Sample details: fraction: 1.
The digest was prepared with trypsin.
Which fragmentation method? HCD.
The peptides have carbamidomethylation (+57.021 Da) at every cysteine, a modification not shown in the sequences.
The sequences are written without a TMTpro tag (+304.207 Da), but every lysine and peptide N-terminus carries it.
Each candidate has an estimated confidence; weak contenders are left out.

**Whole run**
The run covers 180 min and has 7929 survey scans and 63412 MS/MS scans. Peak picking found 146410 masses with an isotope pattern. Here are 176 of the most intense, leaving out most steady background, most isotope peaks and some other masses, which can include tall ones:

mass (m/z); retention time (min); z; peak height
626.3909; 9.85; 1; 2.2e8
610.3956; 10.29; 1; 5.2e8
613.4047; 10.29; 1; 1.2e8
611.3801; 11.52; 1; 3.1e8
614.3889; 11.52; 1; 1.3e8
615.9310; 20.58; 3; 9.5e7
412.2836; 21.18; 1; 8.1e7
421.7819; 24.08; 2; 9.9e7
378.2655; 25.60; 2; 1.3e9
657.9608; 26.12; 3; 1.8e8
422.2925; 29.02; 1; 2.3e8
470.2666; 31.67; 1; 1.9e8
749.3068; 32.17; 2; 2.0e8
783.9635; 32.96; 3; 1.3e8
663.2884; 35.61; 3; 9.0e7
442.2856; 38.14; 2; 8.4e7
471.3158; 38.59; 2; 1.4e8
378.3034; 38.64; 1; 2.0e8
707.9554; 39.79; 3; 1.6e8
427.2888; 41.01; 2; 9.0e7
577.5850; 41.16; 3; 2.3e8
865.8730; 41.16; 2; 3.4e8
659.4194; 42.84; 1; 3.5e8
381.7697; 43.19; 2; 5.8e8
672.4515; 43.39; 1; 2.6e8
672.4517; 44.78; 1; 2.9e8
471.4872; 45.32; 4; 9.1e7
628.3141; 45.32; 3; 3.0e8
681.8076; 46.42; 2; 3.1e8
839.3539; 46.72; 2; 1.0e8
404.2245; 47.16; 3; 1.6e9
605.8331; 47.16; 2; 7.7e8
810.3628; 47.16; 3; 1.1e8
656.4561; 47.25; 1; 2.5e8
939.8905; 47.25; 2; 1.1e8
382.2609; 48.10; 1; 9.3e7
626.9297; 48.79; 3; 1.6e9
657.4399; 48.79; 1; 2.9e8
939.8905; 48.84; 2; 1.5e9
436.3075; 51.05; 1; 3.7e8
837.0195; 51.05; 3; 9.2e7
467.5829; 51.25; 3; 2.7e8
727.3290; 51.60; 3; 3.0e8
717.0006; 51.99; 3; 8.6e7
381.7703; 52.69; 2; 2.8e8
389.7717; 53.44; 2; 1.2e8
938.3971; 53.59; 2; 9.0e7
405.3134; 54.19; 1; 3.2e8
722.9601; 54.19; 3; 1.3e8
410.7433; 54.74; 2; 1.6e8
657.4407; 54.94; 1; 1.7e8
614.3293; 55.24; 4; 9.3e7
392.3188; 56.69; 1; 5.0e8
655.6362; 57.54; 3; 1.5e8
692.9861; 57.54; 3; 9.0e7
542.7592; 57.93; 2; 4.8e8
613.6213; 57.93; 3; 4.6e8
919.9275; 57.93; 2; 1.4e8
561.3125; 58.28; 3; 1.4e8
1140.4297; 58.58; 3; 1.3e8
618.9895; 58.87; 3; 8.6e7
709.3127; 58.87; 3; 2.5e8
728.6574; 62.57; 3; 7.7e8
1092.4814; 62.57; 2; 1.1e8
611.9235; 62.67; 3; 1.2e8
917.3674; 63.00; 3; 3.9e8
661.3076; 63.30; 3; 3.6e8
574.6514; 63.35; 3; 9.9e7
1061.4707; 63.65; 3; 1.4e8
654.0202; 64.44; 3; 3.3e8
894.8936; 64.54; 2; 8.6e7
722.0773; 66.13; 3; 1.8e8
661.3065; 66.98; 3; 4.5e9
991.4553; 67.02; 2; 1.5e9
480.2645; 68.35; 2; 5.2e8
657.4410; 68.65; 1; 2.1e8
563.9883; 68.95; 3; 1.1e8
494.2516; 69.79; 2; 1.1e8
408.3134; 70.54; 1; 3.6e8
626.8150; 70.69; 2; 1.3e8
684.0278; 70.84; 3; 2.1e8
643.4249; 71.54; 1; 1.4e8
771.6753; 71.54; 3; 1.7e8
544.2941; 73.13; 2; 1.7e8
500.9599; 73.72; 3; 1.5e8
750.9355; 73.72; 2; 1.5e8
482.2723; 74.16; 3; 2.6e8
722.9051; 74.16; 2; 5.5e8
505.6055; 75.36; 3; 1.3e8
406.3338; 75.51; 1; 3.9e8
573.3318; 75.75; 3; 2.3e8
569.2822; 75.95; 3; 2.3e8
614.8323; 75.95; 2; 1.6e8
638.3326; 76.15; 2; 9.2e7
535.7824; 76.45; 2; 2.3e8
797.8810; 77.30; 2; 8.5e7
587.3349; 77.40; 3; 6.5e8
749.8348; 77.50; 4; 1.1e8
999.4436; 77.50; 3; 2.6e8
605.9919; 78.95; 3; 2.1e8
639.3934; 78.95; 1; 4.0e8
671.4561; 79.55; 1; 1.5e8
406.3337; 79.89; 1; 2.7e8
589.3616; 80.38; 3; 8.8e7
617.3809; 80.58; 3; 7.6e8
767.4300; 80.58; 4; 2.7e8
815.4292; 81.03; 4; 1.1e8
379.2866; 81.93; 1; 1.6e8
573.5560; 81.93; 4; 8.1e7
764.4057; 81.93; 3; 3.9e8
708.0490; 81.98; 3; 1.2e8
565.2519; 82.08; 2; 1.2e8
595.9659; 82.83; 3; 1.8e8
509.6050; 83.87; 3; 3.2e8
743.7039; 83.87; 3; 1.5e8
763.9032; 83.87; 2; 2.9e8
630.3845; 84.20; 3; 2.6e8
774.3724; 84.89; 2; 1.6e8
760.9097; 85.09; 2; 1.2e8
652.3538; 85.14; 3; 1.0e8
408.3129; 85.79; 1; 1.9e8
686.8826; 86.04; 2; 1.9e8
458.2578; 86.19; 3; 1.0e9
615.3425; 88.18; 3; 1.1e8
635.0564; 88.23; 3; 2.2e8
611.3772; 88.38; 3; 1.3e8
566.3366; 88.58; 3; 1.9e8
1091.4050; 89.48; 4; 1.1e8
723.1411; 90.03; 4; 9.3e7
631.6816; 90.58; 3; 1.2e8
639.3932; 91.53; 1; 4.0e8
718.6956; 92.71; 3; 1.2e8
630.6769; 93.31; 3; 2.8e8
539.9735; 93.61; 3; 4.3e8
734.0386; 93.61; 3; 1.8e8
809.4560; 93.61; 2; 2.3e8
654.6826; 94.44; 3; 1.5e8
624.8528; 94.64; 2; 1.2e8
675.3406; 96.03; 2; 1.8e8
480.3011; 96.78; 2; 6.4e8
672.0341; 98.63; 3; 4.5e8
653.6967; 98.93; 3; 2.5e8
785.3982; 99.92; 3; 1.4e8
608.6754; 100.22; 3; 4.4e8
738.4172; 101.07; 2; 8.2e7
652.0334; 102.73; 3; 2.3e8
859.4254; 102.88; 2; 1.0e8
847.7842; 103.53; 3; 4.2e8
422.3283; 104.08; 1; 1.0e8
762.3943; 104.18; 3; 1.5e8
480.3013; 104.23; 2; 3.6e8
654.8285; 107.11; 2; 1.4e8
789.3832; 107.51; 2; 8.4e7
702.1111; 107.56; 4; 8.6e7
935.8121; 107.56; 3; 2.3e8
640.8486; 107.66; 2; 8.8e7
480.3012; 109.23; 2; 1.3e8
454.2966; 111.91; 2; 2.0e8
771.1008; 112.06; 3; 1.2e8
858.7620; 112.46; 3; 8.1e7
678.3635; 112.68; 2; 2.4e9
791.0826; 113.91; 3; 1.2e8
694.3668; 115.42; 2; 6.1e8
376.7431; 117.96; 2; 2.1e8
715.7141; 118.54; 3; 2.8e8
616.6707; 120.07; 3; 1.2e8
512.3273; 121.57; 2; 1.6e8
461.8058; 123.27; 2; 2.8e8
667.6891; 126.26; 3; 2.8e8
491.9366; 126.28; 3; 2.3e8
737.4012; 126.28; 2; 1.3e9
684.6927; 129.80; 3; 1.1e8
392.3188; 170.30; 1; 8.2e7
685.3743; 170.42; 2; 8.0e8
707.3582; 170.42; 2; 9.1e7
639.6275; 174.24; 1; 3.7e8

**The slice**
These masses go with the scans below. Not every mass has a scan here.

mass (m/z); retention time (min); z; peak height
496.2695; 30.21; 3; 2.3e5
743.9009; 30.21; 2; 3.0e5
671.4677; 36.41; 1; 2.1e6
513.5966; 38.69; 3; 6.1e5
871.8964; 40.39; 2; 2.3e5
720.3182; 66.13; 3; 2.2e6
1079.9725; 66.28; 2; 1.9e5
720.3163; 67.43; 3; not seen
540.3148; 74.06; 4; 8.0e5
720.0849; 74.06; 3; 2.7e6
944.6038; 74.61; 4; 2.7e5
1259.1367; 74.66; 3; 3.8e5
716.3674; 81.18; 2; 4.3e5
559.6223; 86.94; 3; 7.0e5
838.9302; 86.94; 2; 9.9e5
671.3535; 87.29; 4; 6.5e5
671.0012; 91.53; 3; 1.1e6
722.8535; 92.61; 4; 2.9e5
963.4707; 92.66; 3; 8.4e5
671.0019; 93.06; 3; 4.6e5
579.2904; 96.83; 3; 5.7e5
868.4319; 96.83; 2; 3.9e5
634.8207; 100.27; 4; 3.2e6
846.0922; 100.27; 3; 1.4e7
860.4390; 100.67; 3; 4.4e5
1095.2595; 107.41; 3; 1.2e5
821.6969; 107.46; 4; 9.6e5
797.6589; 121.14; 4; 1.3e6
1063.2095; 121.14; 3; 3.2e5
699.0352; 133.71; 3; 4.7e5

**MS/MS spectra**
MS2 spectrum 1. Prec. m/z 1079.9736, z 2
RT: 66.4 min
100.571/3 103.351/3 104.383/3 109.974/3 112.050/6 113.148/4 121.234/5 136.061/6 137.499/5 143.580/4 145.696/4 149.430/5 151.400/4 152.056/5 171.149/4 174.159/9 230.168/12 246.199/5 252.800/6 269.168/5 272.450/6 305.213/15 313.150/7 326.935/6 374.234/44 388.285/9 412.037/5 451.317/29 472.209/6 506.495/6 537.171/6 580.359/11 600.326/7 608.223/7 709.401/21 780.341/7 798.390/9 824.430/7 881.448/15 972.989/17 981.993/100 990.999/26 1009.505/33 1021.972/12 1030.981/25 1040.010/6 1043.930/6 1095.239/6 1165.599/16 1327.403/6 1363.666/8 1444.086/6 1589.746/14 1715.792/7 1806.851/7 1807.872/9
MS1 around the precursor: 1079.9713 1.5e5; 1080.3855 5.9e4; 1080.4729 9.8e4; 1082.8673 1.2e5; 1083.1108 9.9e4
Fragment matches:
- 1009.505: y7+
- 451.317: y1+
- 1030.981: precursor-H3PO4++
- 709.401: y3+
- 1165.599: y9+
- 881.448: y5+
- 305.213: cleaved tag
- 1589.746: y13-H3PO4+
- 580.359: y2+
- 1363.666: y11-H3PO4+
- 824.430: y4+
- 600.326: b3-H3PO4+
- 472.209: b1+
Leading candidate: S(+79.97)PES(+79.97)EGVGAGDEEK [99%]

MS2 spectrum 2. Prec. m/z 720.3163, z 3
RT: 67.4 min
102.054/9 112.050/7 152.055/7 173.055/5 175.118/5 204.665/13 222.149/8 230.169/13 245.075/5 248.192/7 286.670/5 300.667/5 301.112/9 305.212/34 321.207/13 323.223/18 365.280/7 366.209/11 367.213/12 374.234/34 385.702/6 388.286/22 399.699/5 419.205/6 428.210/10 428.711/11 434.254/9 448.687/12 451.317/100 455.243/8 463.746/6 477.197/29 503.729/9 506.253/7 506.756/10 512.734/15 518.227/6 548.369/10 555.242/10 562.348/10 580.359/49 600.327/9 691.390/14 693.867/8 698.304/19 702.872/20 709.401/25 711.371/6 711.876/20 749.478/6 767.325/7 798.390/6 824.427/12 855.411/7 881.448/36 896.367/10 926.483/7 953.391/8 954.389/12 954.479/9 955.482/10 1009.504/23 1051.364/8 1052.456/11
The same neutral mass as scan 1, at another charge. Shared peaks include scan 1's y1+, y2+, y3+, y4+, y5+ and y7+.
Fragment matches:
- 451.317: y1+
- 580.359: y2+
- 881.448: y5+
- 305.212: cleaved tag
- 709.401: y3+
- 1009.504: y7+
- 698.304: b3+
- 691.390: y3-H2O+
- 824.427: y4+
- 1052.456: b7-H3PO4+
- 562.348: y2-H2O+
- 896.367: b5-H3PO4+
- 301.112: internal GAGD
- 102.054: imm. E
- 600.327: b3-H3PO4+
- 1051.364: b6+
- 953.391: b6-H3PO4+
- 767.325: b4-H3PO4+
Leading candidate: S(+79.97)PES(+79.97)EGVGAGDEEK [99%]

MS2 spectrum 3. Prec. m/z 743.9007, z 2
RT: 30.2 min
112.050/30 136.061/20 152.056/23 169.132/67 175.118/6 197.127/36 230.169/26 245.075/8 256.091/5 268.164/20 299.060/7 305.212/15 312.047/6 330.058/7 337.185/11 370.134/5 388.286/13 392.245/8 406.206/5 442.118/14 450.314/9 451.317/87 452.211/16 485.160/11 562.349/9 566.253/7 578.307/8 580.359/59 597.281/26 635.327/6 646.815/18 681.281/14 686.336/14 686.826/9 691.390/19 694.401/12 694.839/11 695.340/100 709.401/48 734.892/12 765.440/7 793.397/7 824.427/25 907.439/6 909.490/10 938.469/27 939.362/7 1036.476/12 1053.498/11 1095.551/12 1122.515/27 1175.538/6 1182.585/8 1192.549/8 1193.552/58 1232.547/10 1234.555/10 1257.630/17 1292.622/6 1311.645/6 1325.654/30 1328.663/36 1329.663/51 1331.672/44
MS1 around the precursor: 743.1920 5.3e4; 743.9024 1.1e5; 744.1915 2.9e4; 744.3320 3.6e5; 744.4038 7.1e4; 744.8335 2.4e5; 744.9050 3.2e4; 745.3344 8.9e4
Fragment matches:
- 451.317: y1+
- 580.359: y2+
- 305.212: cleaved tag
- 1095.551: y9+
- 694.401: y4+
- 734.892: precursor-H2O++
- 1036.476: b9+
- 909.490: y7+
- 562.349: y2-H2O+
- 392.245: b1+
- 578.307: b3+
- 793.397: b6+
- 765.440: y5+
- 907.439: b8+
- 635.327: b4+
Leading candidate: SGEGSAGGEK [99%]

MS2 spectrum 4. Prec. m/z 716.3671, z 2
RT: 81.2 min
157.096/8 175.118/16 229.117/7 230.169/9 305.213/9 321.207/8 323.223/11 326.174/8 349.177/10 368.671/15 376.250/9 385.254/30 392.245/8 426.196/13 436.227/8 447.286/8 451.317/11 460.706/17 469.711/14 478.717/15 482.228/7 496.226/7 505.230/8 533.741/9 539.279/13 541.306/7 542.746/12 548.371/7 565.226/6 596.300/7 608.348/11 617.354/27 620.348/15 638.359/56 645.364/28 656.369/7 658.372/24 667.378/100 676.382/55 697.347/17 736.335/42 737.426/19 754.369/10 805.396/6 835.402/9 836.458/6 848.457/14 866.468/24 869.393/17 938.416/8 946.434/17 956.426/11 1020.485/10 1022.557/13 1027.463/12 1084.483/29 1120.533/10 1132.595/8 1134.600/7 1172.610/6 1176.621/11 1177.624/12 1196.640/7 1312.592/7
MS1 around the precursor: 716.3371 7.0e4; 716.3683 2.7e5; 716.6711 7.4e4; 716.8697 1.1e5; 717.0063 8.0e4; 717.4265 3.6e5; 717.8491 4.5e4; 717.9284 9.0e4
Fragment matches:
- 667.378: precursor-H3PO4++
- 617.354: b4-H3PO4+
- 175.118: y1+
- 620.348: y5+
- 305.213: cleaved tag
- 376.250: b1+
- 447.286: b2+
- 436.227: y3+
Leading candidate: AATS(+79.97)PALFNR [60%]; or AAT(+79.97)SPALFNR [15%]; or another sequence or form [25%]
The fragments leave the site open.

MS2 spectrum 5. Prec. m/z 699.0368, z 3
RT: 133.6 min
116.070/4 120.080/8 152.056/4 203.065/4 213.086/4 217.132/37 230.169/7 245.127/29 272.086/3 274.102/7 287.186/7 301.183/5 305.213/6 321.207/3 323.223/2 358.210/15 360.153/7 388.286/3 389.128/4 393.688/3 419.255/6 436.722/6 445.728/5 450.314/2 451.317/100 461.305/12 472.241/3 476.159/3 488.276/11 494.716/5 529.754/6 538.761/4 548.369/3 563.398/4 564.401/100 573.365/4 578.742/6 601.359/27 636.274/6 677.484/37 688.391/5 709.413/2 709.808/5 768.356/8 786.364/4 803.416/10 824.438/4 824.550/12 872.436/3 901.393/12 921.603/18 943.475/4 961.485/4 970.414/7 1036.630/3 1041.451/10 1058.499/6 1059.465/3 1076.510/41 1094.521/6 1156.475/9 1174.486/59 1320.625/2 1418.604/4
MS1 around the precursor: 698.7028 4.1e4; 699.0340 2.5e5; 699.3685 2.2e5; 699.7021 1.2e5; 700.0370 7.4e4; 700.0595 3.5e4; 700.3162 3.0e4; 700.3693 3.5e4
Fragment matches:
- 451.317: y1+
- 564.401: y2+
- 1174.486: b8+
- 1076.510: b8-H3PO4+
- 677.484: y3+
- 217.132: internal PF-CO
- 245.127: internal PF
- 601.359: b3-H3PO4+
- 921.603: y5+
- 358.210: internal PFL
- 901.393: b5+
- 461.305: y5++
- 824.550: y4+
- 488.276: b2-H3PO4+
- 803.416: b5-H3PO4+
- 1041.451: b7-H2O+
- 1156.475: b8-H2O+
- 768.356: b4-H2O+
- 120.080: imm. F
- 360.153: internal DPF
- 274.102: internal DSA
- 970.414: b6-H2O+
- 305.213: cleaved tag
- 419.255: b1+
- 688.391: b4-H3PO4+
- 203.065: internal SD
- 786.364: b4+
- 1418.604: b10+
- 213.086: internal DP
- 389.128: internal DSAD
- 961.485: b7-H3PO4+
- 1059.465: b7+
- 1036.630: y6+
- 1320.625: b10-H3PO4+
Leading candidate: NS(+79.97)LSDSADPFLIK [99%]

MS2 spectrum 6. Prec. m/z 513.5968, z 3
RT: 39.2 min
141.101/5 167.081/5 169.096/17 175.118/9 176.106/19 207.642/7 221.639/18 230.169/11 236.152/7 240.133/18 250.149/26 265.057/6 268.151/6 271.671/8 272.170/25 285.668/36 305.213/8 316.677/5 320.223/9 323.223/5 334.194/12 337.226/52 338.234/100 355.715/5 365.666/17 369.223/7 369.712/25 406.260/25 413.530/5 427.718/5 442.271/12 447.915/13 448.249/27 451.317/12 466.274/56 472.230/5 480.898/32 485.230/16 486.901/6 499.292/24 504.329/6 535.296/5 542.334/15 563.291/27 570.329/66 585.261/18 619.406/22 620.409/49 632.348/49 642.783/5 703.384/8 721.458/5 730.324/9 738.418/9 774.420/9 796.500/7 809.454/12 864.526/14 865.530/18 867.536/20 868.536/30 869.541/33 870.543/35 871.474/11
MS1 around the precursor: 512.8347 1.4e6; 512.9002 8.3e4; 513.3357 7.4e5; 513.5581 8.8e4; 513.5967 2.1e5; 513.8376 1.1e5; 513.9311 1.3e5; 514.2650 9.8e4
Fragment matches:
- 570.329: b3+
- 466.274: y4+
- 632.348: y6-H3PO4+
- 285.668: b3++
- 250.149: b2++
- 272.170: y2+
- 369.712: b5++
- 499.292: b2+
- 240.133: internal APA
- 221.639: b1++
- 169.096: internal AP
- 365.666: y6++
- 485.230: y9++
- 542.334: a3+
- 334.194: b4++
- 809.454: b6+
- 442.271: b1+
- 871.474: y9-H3PO4+
- 738.418: b5+
- 774.420: y8-H3PO4+
- 175.118: y1+
- 730.324: y6+
- 305.213: cleaved tag
- 703.384: y7-H3PO4+
- 369.223: y3+
- 265.057: internal PS(+79.97)
- 268.151: y5-H3PO4++
- 316.677: y6-H3PO4++
- 535.296: y5-H3PO4+
- 141.101: internal AP-CO
Leading candidate: HGAPAAPS(+79.97)PPPR [99%]

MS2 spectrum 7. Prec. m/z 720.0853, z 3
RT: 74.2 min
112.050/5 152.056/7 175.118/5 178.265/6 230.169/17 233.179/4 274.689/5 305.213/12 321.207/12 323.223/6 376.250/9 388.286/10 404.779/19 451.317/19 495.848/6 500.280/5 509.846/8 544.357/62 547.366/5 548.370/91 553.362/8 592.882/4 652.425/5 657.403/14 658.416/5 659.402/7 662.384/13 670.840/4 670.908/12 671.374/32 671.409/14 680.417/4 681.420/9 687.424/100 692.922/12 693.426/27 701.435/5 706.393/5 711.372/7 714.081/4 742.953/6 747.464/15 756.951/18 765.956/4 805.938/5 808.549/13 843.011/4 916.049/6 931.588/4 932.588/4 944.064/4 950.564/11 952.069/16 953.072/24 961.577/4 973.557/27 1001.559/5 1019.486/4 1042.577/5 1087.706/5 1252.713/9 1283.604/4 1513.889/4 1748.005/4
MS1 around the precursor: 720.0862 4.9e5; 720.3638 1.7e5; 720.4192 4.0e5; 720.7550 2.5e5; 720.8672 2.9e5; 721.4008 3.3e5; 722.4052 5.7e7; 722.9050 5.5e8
Fragment matches:
- 687.424: precursor-H3PO4+++
- 548.370: y2+
- 544.357: b5-H3PO4++
- 973.557: y6+
- 451.317: y1+
- 404.779: b2++
- 756.951: b9-H3PO4++
- 747.464: y4+
- 657.403: b7-H3PO4++
- 808.549: b2+
- 692.922: b8-H3PO4++
- 305.213: cleaved tag
- 376.250: b1+
- 1252.713: y9-H3PO4+
- 509.846: b4++
- 659.402: y3-NH3+
- 706.393: b7++
- 805.938: b9++
- 658.416: y3-H2O+
- 1087.706: b5-H3PO4+
- 274.689: y2++
- 1042.577: y7-H3PO4+
- 592.882: b6-H3PO4++
- 843.011: y10-H3PO4++
- 714.081: precursor-H2O+++
Leading candidate: AKPLS(+79.97)PEAQPK [99%]

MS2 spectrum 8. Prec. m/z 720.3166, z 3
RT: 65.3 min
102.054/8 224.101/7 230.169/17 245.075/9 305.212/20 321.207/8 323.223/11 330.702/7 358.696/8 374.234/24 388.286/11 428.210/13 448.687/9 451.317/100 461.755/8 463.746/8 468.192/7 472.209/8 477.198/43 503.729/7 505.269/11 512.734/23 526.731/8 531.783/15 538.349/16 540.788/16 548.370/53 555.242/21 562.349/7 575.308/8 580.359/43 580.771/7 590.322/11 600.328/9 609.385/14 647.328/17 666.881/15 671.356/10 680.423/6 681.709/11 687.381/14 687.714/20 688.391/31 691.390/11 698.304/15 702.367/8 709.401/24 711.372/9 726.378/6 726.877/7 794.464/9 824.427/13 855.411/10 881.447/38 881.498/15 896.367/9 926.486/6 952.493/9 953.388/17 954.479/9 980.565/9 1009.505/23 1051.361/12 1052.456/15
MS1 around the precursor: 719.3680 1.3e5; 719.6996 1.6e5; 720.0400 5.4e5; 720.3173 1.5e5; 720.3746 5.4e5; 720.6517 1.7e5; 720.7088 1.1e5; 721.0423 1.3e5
The same precursor as scan 2, but 2 min earlier. Shared peaks include scan 2's b3+, b6+, y1+, y2+, y3+, y4+, y5+ and y7+.
Fragment matches:
- 451.317: y1+
- 580.359: y2+
- 881.447: y5+
- 709.401: y3+
- 1009.505: y7+
- 305.212: cleaved tag
- 953.388: b6-H3PO4+
- 1052.456: b7-H3PO4+
- 698.304: b3+
- 824.427: y4+
- 1051.361: b6+
- 691.390: y3-H2O+
- 600.328: b3-H3PO4+
- 952.493: y6+
- 896.367: b5-H3PO4+
- 102.054: imm. E
- 472.209: b1+
- 562.349: y2-H2O+
Leading candidate: S(+79.97)PES(+79.97)EGVGAGDEEK [99%]

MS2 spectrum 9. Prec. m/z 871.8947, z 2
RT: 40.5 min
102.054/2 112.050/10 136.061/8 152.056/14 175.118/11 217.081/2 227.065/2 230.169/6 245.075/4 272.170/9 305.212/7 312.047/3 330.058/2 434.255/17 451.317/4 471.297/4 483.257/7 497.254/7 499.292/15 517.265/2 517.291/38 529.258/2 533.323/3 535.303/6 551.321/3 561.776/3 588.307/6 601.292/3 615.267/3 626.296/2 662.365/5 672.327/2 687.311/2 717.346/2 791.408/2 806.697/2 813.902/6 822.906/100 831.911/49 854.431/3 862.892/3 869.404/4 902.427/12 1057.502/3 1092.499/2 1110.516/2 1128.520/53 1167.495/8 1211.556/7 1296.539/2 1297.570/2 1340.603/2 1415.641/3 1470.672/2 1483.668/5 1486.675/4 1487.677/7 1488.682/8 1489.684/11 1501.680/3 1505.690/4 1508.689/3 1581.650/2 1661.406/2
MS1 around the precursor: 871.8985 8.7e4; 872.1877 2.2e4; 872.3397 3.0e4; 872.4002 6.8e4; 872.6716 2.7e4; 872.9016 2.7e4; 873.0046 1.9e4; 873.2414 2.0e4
Fragment matches:
- 822.906: precursor-H3PO4++
- 1128.520: y11+
- 517.291: b2-H3PO4+
- 434.255: b1+
- 902.427: y9+
- 175.118: y1+
- 305.212: cleaved tag
- 1211.556: y12-H3PO4+
- 588.307: y6+
- 1057.502: b7-H3PO4+
- 862.892: precursor-H2O++
- 615.267: b2+
- 717.346: y7+
- 1110.516: y11-H2O+
- 517.265: y5+
- 102.054: imm. E
Leading candidate: ET(+79.97)PEGQEAAAAER [99%]

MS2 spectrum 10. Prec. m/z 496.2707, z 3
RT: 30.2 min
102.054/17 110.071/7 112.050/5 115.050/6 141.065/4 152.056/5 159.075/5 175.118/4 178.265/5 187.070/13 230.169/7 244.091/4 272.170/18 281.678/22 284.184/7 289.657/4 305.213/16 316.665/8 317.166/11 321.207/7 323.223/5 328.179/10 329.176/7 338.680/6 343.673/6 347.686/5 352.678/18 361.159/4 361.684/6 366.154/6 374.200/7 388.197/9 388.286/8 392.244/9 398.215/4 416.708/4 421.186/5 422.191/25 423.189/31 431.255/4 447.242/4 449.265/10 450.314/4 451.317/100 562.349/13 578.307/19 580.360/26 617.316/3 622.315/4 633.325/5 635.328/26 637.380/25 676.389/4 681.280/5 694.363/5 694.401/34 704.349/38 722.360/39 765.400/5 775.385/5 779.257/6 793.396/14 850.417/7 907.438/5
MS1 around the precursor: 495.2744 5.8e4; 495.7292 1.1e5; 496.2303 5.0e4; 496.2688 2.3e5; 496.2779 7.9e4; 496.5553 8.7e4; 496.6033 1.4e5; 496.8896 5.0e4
The same neutral mass as scan 3, in a different charge state and at about the same time. The peaks in common include that scan's b1+, b3+, b4+, b6+, b8+, y1+, y2+ and y4+.
Fragment matches:
- 451.317: y1+
- 722.360: b5+
- 704.349: b5-H2O+
- 694.401: y4+
- 635.328: b4+
- 580.360: y2+
- 637.380: y3+
- 281.678: y2-H2O++
- 578.307: b3+
- 102.054: imm. E
- 305.213: cleaved tag
- 793.396: b6+
- 187.070: internal GE
- 562.349: y2-H2O+
- 449.265: b2+
- 392.244: b1+
- 850.417: b7+
- 115.050: internal GG
- 159.075: internal SA
- 694.363: a5+
- 907.438: b8+
- 775.385: b6-H2O+
- 765.400: a6+
- 244.091: internal GEG
- 431.255: b2-H2O+
- 676.389: y4-H2O+
- 141.065: internal SA-H2O
- 617.316: b4-H2O+
Leading candidate: SGEGSAGGEK [99%]

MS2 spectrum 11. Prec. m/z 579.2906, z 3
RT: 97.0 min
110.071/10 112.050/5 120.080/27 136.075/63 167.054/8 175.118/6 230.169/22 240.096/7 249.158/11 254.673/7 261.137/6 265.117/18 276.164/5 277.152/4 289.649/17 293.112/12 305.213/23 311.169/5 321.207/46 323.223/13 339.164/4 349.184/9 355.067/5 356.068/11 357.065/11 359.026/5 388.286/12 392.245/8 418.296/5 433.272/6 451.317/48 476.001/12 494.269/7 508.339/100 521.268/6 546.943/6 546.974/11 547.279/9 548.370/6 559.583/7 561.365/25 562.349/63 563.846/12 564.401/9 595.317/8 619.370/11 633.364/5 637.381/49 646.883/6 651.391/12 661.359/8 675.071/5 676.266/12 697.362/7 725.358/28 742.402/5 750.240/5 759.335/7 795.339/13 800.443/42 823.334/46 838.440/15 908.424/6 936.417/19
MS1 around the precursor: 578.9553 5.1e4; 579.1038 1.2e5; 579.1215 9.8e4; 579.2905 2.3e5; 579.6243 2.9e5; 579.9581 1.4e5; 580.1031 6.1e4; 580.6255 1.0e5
Fragment matches:
- 508.339: y2+
- 136.075: imm. Y
- 637.381: y3+
- 451.317: y1+
- 800.443: y4+
- 305.213: cleaved tag
- 936.417: b4+
- 619.370: y3-H2O+
- 254.673: y2++
- 908.424: a4+
- 418.296: b1+
Leading candidate: LQM(+15.99)Y(+79.97)YEGK [98%]

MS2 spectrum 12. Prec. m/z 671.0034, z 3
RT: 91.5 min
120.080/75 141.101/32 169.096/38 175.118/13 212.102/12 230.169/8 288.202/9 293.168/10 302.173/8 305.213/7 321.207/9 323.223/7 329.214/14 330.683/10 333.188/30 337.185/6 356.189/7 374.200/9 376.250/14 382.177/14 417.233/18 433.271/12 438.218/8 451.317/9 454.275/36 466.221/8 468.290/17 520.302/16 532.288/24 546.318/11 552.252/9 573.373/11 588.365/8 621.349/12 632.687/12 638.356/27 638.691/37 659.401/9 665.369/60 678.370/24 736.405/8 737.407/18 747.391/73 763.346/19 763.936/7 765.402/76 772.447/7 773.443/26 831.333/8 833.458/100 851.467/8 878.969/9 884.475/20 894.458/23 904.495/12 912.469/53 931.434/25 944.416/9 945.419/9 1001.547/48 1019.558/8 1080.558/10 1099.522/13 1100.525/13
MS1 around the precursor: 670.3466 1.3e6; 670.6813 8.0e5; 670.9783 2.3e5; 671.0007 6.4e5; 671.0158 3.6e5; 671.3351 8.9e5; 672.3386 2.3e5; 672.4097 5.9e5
Fragment matches:
- 833.458: y8-H3PO4+
- 765.402: b6+
- 120.080: imm. F
- 747.391: b6-H2O+
- 665.369: y6-H3PO4+
- 912.469: b7+
- 1001.547: y10-H3PO4+
- 169.096: internal PA
- 454.275: y4-H3PO4+
- 141.101: internal PA-CO
- 333.188: y6-H3PO4++
- 931.434: y8+
- 678.370: b5+
- 894.458: b7-H2O+
- 884.475: a7+
- 763.346: y6+
- 417.233: y8-H3PO4++
- 737.407: a6+
- 520.302: b3+
- 382.177: y6++
- 376.250: b1+
- 175.118: y1+
- 1100.525: y10+ 13C
- 1099.522: y10+
- 621.349: b4+
- 212.102: internal PN
- 904.495: y9-H3PO4+
- 433.271: b2+
- 1080.558: b9+
- 288.202: y2+
- 552.252: y4+
- 736.405: y7-H3PO4+
- 466.221: y8++
- 305.213: cleaved tag
- 337.185: internal PAPA
Leading candidate: AGSTGSFPAPAPNPS(+79.97)LR [98%]

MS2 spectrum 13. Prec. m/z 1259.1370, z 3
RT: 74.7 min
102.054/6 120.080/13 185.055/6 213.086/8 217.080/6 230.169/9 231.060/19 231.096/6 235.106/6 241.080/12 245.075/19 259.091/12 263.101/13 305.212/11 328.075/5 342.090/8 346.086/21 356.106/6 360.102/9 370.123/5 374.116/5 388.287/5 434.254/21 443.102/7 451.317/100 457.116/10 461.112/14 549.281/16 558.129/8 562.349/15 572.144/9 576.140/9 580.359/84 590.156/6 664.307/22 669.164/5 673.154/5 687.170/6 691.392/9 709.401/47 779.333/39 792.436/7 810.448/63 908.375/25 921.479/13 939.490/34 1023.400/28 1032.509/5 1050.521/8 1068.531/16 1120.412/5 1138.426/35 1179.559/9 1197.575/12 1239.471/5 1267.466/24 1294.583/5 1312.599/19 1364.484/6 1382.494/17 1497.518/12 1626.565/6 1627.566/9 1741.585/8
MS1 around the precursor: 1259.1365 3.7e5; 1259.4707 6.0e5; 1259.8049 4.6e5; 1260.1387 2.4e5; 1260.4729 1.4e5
Fragment matches:
- 451.317: y1+
- 580.359: y2+
- 810.448: y4+
- 709.401: y3+
- 779.333: b4+
- 1138.426: b7+
- 939.490: y5+
- 1023.400: b6+
- 908.375: b5+
- 1267.466: b8+
- 664.307: b3+
- 434.254: b1+
- 346.086: internal DDD
- 231.060: internal DD
- 245.075: internal DE
- 1312.599: y8+
- 1382.494: b9+
- 1068.531: y6+
- 549.281: b2+
- 562.349: y2-H2O+
- 461.112: internal DDDD
- 120.080: imm. F
- 921.479: y5-H2O+
- 263.101: internal DF
- 259.091: internal EE
- 1197.575: y7+
- 1497.518: b10+
- 241.080: internal EE-H2O
- 305.212: cleaved tag
- 1179.559: y7-H2O+
- 1627.566: b11+ 13C
- 691.392: y3-H2O+
- 360.102: internal DDE
- 342.090: internal DDE-H2O
- 213.086: internal ET-H2O
- 1050.521: y6-H2O+
- 1741.585: b12+
- 792.436: y4-H2O+
- 235.106: internal DF-CO
- 217.080: internal DE-CO
- 1626.565: b11+
- 356.106: internal DEE-H2O
- 102.054: imm. E
- 231.096: internal ET
- 1364.484: b9-H2O+
- 1239.471: a8+
- 1294.583: y8-H2O+
- 1120.412: b7-H2O+
- 374.116: internal DEE
Leading candidate: EDDDEDDEDDEDDDDDDFDEEETEEK [99%]

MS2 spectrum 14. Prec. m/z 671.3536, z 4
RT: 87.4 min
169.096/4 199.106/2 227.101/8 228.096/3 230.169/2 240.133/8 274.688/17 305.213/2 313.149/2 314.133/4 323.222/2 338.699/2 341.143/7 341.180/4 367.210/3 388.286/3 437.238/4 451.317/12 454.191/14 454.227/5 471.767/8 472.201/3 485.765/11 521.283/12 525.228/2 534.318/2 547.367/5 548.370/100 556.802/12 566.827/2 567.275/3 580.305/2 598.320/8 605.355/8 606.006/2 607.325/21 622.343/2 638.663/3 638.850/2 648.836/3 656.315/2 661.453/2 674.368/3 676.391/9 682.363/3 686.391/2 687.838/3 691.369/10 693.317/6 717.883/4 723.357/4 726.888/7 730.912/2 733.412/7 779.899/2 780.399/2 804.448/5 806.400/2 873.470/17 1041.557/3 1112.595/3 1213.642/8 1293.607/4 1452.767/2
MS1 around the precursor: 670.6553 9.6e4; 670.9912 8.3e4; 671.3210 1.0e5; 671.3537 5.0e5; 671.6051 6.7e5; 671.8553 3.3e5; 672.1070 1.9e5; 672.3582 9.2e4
Fragment matches:
- 548.370: y2+
- 873.470: b8-H3PO4+
- 274.688: y2++
- 451.317: y1+
- 676.391: b5+
- 1213.642: b12-H3PO4+
- 227.101: internal PE
- 605.355: b4+
- 240.133: internal PAA
- 733.412: b6+
- 804.448: b7+
- 169.096: internal PA
- 341.180: internal PAAT
- 1293.607: b12-H2O+
- 314.133: internal PES
- 1112.595: b11-H3PO4+
- 1041.557: b10-H3PO4+
- 472.201: internal PESGT
- 305.213: cleaved tag
- 661.453: y3+
- 199.106: internal TP
- 1452.767: b15-H3PO4+
- 534.318: b3+
- 566.827: y8++
- 686.391: y11++
Leading candidate: AASAAGAS(+79.97)PAATPAAPESGTIPK [99%]

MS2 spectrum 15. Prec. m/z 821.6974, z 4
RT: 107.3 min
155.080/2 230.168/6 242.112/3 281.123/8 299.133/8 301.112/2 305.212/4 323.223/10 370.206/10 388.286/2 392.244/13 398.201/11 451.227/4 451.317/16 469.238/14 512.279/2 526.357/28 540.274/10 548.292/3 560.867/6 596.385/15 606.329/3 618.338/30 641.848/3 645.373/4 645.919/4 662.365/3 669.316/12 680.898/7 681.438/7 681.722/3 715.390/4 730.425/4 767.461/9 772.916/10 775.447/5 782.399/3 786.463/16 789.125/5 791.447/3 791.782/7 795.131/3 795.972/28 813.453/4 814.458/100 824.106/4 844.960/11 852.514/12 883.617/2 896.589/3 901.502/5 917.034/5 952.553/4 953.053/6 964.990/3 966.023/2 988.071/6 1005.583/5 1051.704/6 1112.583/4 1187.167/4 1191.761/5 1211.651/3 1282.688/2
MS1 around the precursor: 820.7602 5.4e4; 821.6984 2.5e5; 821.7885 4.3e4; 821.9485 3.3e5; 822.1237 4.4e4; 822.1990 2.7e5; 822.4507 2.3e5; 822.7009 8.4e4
Fragment matches:
- 814.458: b5+
- 618.338: b3+
- 795.972: y11-H3PO4++
- 526.357: y4++
- 786.463: a5+
- 451.317: y1+
- 596.385: y6-H3PO4++
- 469.238: internal PGSGVA
- 392.244: b1+
- 852.514: y12-H3PO4++
- 844.960: y11++
- 398.201: internal PGSGV
- 767.461: y10-H3PO4++
- 299.133: internal PGSG
- 681.438: y8-H3PO4++
- 1051.704: y4+
- 953.053: y14-H3PO4++ 13C
- 560.867: y5-H3PO4++
- 988.071: y15-H3PO4++
- 1191.761: y6-H3PO4+
- 917.034: y13-H3PO4++
- 901.502: y12++
- 952.553: y14-H3PO4++
- 824.106: y20+++
- 305.212: cleaved tag
- 1112.583: b9+
- 645.919: y7-H3PO4++
- 730.425: y8++
- 715.390: b4+
- 645.373: y6++
- 242.112: internal PGS
- 1211.651: b10+
- 883.617: y2+
- 155.080: internal PG
- 966.023: y13++
- 1282.688: b11+
- 301.112: internal GGDA
Leading candidate: SPEPVPGSGVAAEIGGDAVAS(+79.97)PAKK [99%]

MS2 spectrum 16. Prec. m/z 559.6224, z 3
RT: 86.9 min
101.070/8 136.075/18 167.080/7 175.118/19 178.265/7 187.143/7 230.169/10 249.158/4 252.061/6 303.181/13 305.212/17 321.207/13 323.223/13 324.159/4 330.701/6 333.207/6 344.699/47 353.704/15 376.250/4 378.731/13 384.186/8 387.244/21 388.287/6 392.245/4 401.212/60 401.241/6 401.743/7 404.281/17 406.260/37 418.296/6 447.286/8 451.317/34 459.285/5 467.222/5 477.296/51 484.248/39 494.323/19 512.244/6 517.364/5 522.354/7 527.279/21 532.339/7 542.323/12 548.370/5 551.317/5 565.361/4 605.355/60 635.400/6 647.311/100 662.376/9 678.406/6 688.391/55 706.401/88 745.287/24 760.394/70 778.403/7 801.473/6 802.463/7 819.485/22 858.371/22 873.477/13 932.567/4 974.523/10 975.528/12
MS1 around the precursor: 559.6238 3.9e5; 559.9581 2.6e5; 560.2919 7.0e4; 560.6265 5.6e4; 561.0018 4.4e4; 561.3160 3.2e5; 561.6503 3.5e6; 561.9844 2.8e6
Fragment matches:
- 647.311: y5-H3PO4+
- 706.401: b4+
- 760.394: y6-H3PO4+
- 401.212: y3+
- 605.355: b3+
- 688.391: b4-H2O+
- 477.296: b2+
- 484.248: y4-H3PO4+
- 406.260: b1+
- 745.287: y5+
- 858.371: y6+
- 819.485: b5+
- 175.118: y1+
- 136.075: imm. Y
- 305.212: cleaved tag
- 873.477: y7-H3PO4+
- 975.528: y8-H3PO4+ 13C
- 974.523: y8-H3PO4+
- 101.070: imm. Q
- 384.186: y3-NH3+
- 802.463: b5-NH3+
- 678.406: a4+
- 801.473: b5-H2O+
- 459.285: b2-H2O+
- 324.159: y5-H3PO4++
- 932.567: b6+
Leading candidate: TAQTLLYT(+79.97)PER [99%]

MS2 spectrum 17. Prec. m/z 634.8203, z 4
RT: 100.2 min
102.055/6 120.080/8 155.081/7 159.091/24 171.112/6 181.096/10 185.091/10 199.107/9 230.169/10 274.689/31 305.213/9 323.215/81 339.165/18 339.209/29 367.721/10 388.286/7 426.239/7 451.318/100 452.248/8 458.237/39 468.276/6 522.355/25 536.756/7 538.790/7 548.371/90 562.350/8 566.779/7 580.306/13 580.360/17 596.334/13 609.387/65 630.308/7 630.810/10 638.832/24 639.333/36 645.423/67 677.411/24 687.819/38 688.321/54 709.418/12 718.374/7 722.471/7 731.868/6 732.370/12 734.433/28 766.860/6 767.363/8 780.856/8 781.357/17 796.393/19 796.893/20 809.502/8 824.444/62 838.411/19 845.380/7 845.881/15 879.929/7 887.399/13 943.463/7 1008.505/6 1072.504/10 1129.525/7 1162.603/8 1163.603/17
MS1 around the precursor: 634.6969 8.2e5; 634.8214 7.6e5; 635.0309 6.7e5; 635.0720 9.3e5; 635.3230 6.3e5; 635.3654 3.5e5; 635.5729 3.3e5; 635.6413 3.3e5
Fragment matches:
- 451.318: y1+
- 548.371: y2+
- 323.215: y3++
- 645.423: y3+
- 688.321: b8++ 13C
- 687.819: b8++
- 639.333: y8++
- 274.689: y2++
- 638.832: b8-H3PO4++
- 159.091: imm. W
- 796.893: b10-H3PO4++ 13C
- 796.393: b10-H3PO4++
- 630.810: b7++ 13C
- 181.096: internal TP-H2O
- 199.107: internal TP
- 305.213: cleaved tag
- 780.856: b9++
- 120.080: imm. F
- 630.308: b7++
- 845.380: b10++
- 731.868: b9-H3PO4++
- 171.112: internal TP-CO
- 102.055: imm. E
Leading candidate: RFS(+79.97)VQEQDWETTPPK [95%]

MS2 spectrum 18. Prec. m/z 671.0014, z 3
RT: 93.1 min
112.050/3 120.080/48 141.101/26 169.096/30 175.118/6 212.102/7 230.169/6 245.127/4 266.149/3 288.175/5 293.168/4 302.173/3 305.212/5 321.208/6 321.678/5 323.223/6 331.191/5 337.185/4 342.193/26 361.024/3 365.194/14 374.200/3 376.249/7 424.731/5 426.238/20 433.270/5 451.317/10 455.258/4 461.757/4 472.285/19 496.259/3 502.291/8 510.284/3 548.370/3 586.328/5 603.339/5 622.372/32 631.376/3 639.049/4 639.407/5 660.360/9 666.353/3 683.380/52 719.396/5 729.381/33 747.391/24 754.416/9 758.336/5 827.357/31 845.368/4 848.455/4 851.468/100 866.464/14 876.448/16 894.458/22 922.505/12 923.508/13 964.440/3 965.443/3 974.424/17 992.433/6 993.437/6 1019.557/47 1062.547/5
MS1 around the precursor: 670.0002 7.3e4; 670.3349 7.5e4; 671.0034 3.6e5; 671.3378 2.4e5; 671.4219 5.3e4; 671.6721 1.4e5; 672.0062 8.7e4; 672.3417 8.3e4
Same precursor as scan 12, but 2 min later. A modification may sit on another residue here, which would move the fragments between the two sites. The peaks in common include that scan's b1+, b2+ and y1+.
Fragment matches:
- 851.468: y8+
- 683.380: y6+
- 120.080: imm. F
- 1019.557: y10+
- 827.357: b6-H2O+
- 169.096: internal PA
- 141.101: internal PA-CO
- 342.193: y6++
- 747.391: b6-H3PO4+
- 894.458: b7-H3PO4+
- 426.238: y8++
- 472.285: y4+
- 974.424: b7-H2O+
- 923.508: y9+ 13C
- 922.505: y9+
- 754.416: y7+
- 660.360: b5-H3PO4+
- 502.291: b3-H3PO4+
- 212.102: internal PN
- 376.249: b1+
- 175.118: y1+
- 993.437: b7+ 13C
- 992.433: b7+
- 305.212: cleaved tag
- 1062.547: b9-H3PO4+
- 758.336: b5+
- 433.270: b2+
- 603.339: b4-H3PO4+
- 586.328: y5+
- 337.185: internal PAPA
- 245.127: internal FP
- 845.368: b6+
- 455.258: y4-NH3+
- 461.757: y9++
- 965.443: a7+ 13C
- 964.440: a7+
- 666.353: y6-NH3+
- 510.284: y10++
- 266.149: internal PAP
Leading candidate: AGS(+79.97)TGSFPAPAPNPSLR [90%]; or AGST(+79.97)GSFPAPAPNPSLR [10%]
The fragments leave the site open.

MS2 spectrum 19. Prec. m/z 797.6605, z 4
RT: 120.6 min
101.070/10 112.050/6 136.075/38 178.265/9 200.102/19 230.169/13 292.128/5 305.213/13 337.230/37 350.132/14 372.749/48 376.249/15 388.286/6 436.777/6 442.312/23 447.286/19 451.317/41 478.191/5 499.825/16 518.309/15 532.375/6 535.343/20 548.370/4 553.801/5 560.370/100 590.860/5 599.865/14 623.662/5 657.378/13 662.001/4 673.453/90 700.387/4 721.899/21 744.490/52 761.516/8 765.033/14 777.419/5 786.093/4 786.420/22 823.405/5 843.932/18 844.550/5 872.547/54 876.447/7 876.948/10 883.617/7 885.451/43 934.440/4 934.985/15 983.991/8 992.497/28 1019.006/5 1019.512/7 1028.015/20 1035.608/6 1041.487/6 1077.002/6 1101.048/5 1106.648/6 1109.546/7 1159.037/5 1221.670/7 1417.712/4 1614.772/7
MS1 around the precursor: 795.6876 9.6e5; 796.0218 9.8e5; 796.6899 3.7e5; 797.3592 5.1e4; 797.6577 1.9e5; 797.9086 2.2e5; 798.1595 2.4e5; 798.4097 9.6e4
Fragment matches:
- 560.370: b3+
- 673.453: b4+
- 872.547: b6+
- 744.490: b5+
- 885.451: y10-H3PO4++
- 451.317: y1+
- 136.075: imm. Y
- 992.497: y12-H3PO4++
- 442.312: y2++
- 786.420: y8++
- 721.899: y7++
- 535.343: y4++
- 1028.015: y13-H3PO4++
- 447.286: b2+
- 200.102: internal AQ
- 843.932: y9++
- 499.825: y3++
- 934.985: y11-H3PO4++
- 376.249: b1+
- 599.865: y5++
- 350.132: internal YAD
- 657.378: y6++
- 305.213: cleaved tag
- 101.070: imm. Q
- 883.617: y2+
- 1221.670: b9+
- 1109.546: y14-H3PO4++
- 532.375: a3+
- 1041.487: y12++
- 1106.648: b8+
- 1035.608: b7+
- 1077.002: y13++
- 777.419: y8-H2O++
- 590.860: y5-H2O++
- 292.128: internal QY
- 478.191: internal QYAD
- 844.550: a6+
- 934.440: y10++
Leading candidate: AALLAQYADVT(+79.97)DEEDEADKK [99%]

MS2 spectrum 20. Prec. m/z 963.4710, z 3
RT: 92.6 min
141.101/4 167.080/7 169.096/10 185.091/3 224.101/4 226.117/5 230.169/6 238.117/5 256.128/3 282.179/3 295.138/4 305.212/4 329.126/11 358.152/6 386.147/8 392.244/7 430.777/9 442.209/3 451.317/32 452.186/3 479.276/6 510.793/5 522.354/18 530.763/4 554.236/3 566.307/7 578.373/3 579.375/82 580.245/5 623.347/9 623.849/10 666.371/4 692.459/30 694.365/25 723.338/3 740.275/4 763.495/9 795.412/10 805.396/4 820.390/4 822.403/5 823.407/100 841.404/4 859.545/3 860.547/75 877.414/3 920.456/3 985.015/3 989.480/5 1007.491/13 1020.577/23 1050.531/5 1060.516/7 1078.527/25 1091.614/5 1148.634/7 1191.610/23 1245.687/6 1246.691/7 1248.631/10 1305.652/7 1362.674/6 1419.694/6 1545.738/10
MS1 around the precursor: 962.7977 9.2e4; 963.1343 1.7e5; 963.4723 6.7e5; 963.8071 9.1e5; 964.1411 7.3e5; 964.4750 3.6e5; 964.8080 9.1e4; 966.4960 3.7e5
Fragment matches:
- 823.407: b6+
- 579.375: y3+
- 860.547: y6+
- 451.317: y1+
- 692.459: y4+
- 694.365: b5+
- 1078.527: b9+
- 1191.610: b10+
- 1020.577: y7+
- 522.354: y2+
- 1007.491: b8+
- 329.126: internal ACP
- 169.096: internal PA
- 623.849: y10++ 13C
- 1545.738: b16-H3PO4+
- 795.412: a6+
- 1248.631: b11+
- 763.495: y5+
- 623.347: y10++
- 430.777: y6++
- 386.147: internal PGAC
- 392.244: b1+
- 167.080: internal PS-H2O
- 1060.516: b9-H2O+
- 566.307: b3+
- 1148.634: y9+
- 1305.652: b12+
- 1246.691: y10+ 13C
- 1362.674: b13+
- 1419.694: b14+
- 479.276: b2+
- 1245.687: y10+
- 510.793: y7++
- 1050.531: a9+
- 238.117: internal PSA-H2O
- 989.480: b8-H2O+
- 1091.614: y8+
- 226.117: internal PGA
- 666.371: a5+
- 141.101: internal PA-CO
- 305.212: cleaved tag
- 805.396: b6-H2O+
- 282.179: internal PAL
- 185.091: internal PS
- 920.456: b7+
- 442.209: internal CPAL
- 256.128: internal PSA
- 554.236: internal PGACPA
Leading candidate: SSSGAEPSALGGGGGS(+79.97)PGACPALGAK [99%]

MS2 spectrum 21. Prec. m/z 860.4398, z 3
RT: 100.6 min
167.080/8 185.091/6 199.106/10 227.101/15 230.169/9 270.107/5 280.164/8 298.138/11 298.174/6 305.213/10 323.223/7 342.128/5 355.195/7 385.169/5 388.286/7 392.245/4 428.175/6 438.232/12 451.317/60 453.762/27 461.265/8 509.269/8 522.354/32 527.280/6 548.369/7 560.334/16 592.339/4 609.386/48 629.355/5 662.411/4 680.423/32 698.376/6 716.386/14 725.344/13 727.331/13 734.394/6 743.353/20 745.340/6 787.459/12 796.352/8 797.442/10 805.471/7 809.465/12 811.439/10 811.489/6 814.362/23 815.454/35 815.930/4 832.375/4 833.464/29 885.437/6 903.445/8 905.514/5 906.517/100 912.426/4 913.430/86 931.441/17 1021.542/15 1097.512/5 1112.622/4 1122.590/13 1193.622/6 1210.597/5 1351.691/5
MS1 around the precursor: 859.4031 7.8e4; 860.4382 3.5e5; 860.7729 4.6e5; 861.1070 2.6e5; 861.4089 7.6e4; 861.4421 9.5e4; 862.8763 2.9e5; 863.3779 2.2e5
Fragment matches:
- 906.517: y6+
- 913.430: b6-H2O+
- 451.317: y1+
- 609.386: y3+
- 522.354: y2+
- 680.423: y4+
- 833.464: b6-H3PO4+
- 453.762: y6++
- 814.362: b5-H2O+
- 931.441: b6+
- 560.334: b3-H3PO4+
- 227.101: internal PE
- 1021.542: y7+
- 727.331: b4-H2O+
- 1122.590: y8+
- 809.465: y5+
- 298.138: internal PEA
- 305.213: cleaved tag
- 199.106: internal PE-CO
- 280.164: internal PSL-H2O
- 461.265: b2-H3PO4+
- 903.445: a6+
- 167.080: internal PS-H2O
- 355.195: internal PSLG
- 734.394: b5-H3PO4+
- 185.091: internal PS
- 745.340: b4+
- 1193.622: y9+
- 527.280: internal PSLGTA
- 298.174: internal PSL
- 1097.512: b8-H2O+
- 342.128: internal DPE
- 385.169: internal ATDP
- 1351.691: y11+
- 1210.597: b9-H2O+
- 815.930: y14-H2O++
- 832.375: b5+
- 392.245: b1+
- 662.411: y4-H2O+
Leading candidate: SS(+79.97)VSSVPSLGTATDPEASAK [98%]

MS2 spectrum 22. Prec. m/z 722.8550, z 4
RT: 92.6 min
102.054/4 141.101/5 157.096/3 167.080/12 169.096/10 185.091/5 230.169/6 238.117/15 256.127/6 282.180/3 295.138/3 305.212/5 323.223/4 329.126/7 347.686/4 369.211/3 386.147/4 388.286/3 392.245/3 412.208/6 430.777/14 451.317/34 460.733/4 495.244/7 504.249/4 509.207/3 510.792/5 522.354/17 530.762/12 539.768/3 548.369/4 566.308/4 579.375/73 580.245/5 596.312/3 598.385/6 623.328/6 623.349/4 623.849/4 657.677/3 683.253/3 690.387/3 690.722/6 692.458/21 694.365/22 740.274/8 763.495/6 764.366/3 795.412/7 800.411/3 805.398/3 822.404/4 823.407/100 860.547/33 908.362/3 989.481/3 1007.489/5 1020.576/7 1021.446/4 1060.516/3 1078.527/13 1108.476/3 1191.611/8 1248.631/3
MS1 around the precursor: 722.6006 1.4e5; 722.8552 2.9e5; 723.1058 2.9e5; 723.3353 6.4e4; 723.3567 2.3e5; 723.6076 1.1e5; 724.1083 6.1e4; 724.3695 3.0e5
Same neutral mass as scan 20, in a different charge state and at about the same time. Shared peaks include that scan's y3+, y4+, y5+, y6+, y6++, y7+, y7++ and y10++.
Fragment matches:
- 823.407: b6+
- 579.375: y3+
- 451.317: y1+
- 860.547: y6+
- 694.365: b5+
- 692.458: y4+
- 522.354: y2+
- 238.117: internal PSA-H2O
- 430.777: y6++
- 1078.527: b9+
- 167.080: internal PS-H2O
- 169.096: internal PA
- 1191.611: b10+
- 329.126: internal ACP
- 1020.576: y7+
- 795.412: a6+
- 623.328: b4+
- 763.495: y5+
- 256.127: internal PSA
- 510.792: y7++
- 141.101: internal PA-CO
- 305.212: cleaved tag
- 1007.489: b8+
- 185.091: internal PS
- 623.849: y10++ 13C
- 623.349: y10++
- 102.054: imm. E
- 386.147: internal PGAC
- 566.308: b3+
- 1248.631: b11+
- 1060.516: b9-H2O+
- 157.096: internal PS-CO
- 369.211: internal PSAL
- 282.180: internal PAL
- 392.245: b1+
- 800.411: y16-H3PO4++
- 805.398: b6-H2O+
- 989.481: b8-H2O+
Leading candidate: SSSGAEPSALGGGGGS(+79.97)PGACPALGAK [99%]

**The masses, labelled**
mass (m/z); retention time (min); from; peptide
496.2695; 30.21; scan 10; SGEGSAGGEK
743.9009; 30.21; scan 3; SGEGSAGGEK
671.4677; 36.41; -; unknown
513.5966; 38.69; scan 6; HGAPAAPS(+79.97)PPPR
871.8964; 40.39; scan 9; ET(+79.97)PEGQEAAAAER
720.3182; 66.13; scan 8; S(+79.97)PES(+79.97)EGVGAGDEEK
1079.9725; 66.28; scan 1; S(+79.97)PES(+79.97)EGVGAGDEEK
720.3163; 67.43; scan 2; S(+79.97)PES(+79.97)EGVGAGDEEK
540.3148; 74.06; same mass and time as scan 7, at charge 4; AKPLS(+79.97)PEAQPK
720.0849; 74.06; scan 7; AKPLS(+79.97)PEAQPK
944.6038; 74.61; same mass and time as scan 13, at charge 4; EDDDEDDEDDEDDDDDDFDEEETEEK
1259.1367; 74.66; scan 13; EDDDEDDEDDEDDDDDDFDEEETEEK
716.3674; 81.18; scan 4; AATS(+79.97)PALFNR (uncertain)
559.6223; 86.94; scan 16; TAQTLLYT(+79.97)PER
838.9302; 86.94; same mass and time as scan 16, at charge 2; TAQTLLYT(+79.97)PER
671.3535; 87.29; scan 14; AASAAGAS(+79.97)PAATPAAPESGTIPK
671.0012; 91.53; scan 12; AGSTGSFPAPAPNPS(+79.97)LR
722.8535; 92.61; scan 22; SSSGAEPSALGGGGGS(+79.97)PGACPALGAK
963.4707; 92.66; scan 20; SSSGAEPSALGGGGGS(+79.97)PGACPALGAK
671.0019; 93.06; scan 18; AGS(+79.97)TGSFPAPAPNPSLR (site uncertain)
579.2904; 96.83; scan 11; LQM(+15.99)Y(+79.97)YEGK
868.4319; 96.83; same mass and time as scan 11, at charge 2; LQM(+15.99)Y(+79.97)YEGK
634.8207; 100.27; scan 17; RFS(+79.97)VQEQDWETTPPK
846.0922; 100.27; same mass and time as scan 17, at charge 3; RFS(+79.97)VQEQDWETTPPK
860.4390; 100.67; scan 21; SS(+79.97)VSSVPSLGTATDPEASAK
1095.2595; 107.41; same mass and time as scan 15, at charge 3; SPEPVPGSGVAAEIGGDAVAS(+79.97)PAKK
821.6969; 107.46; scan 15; SPEPVPGSGVAAEIGGDAVAS(+79.97)PAKK
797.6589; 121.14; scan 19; AALLAQYADVT(+79.97)DEEDEADKK
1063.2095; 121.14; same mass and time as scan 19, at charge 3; AALLAQYADVT(+79.97)DEEDEADKK
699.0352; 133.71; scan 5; NS(+79.97)LSDSADPFLIK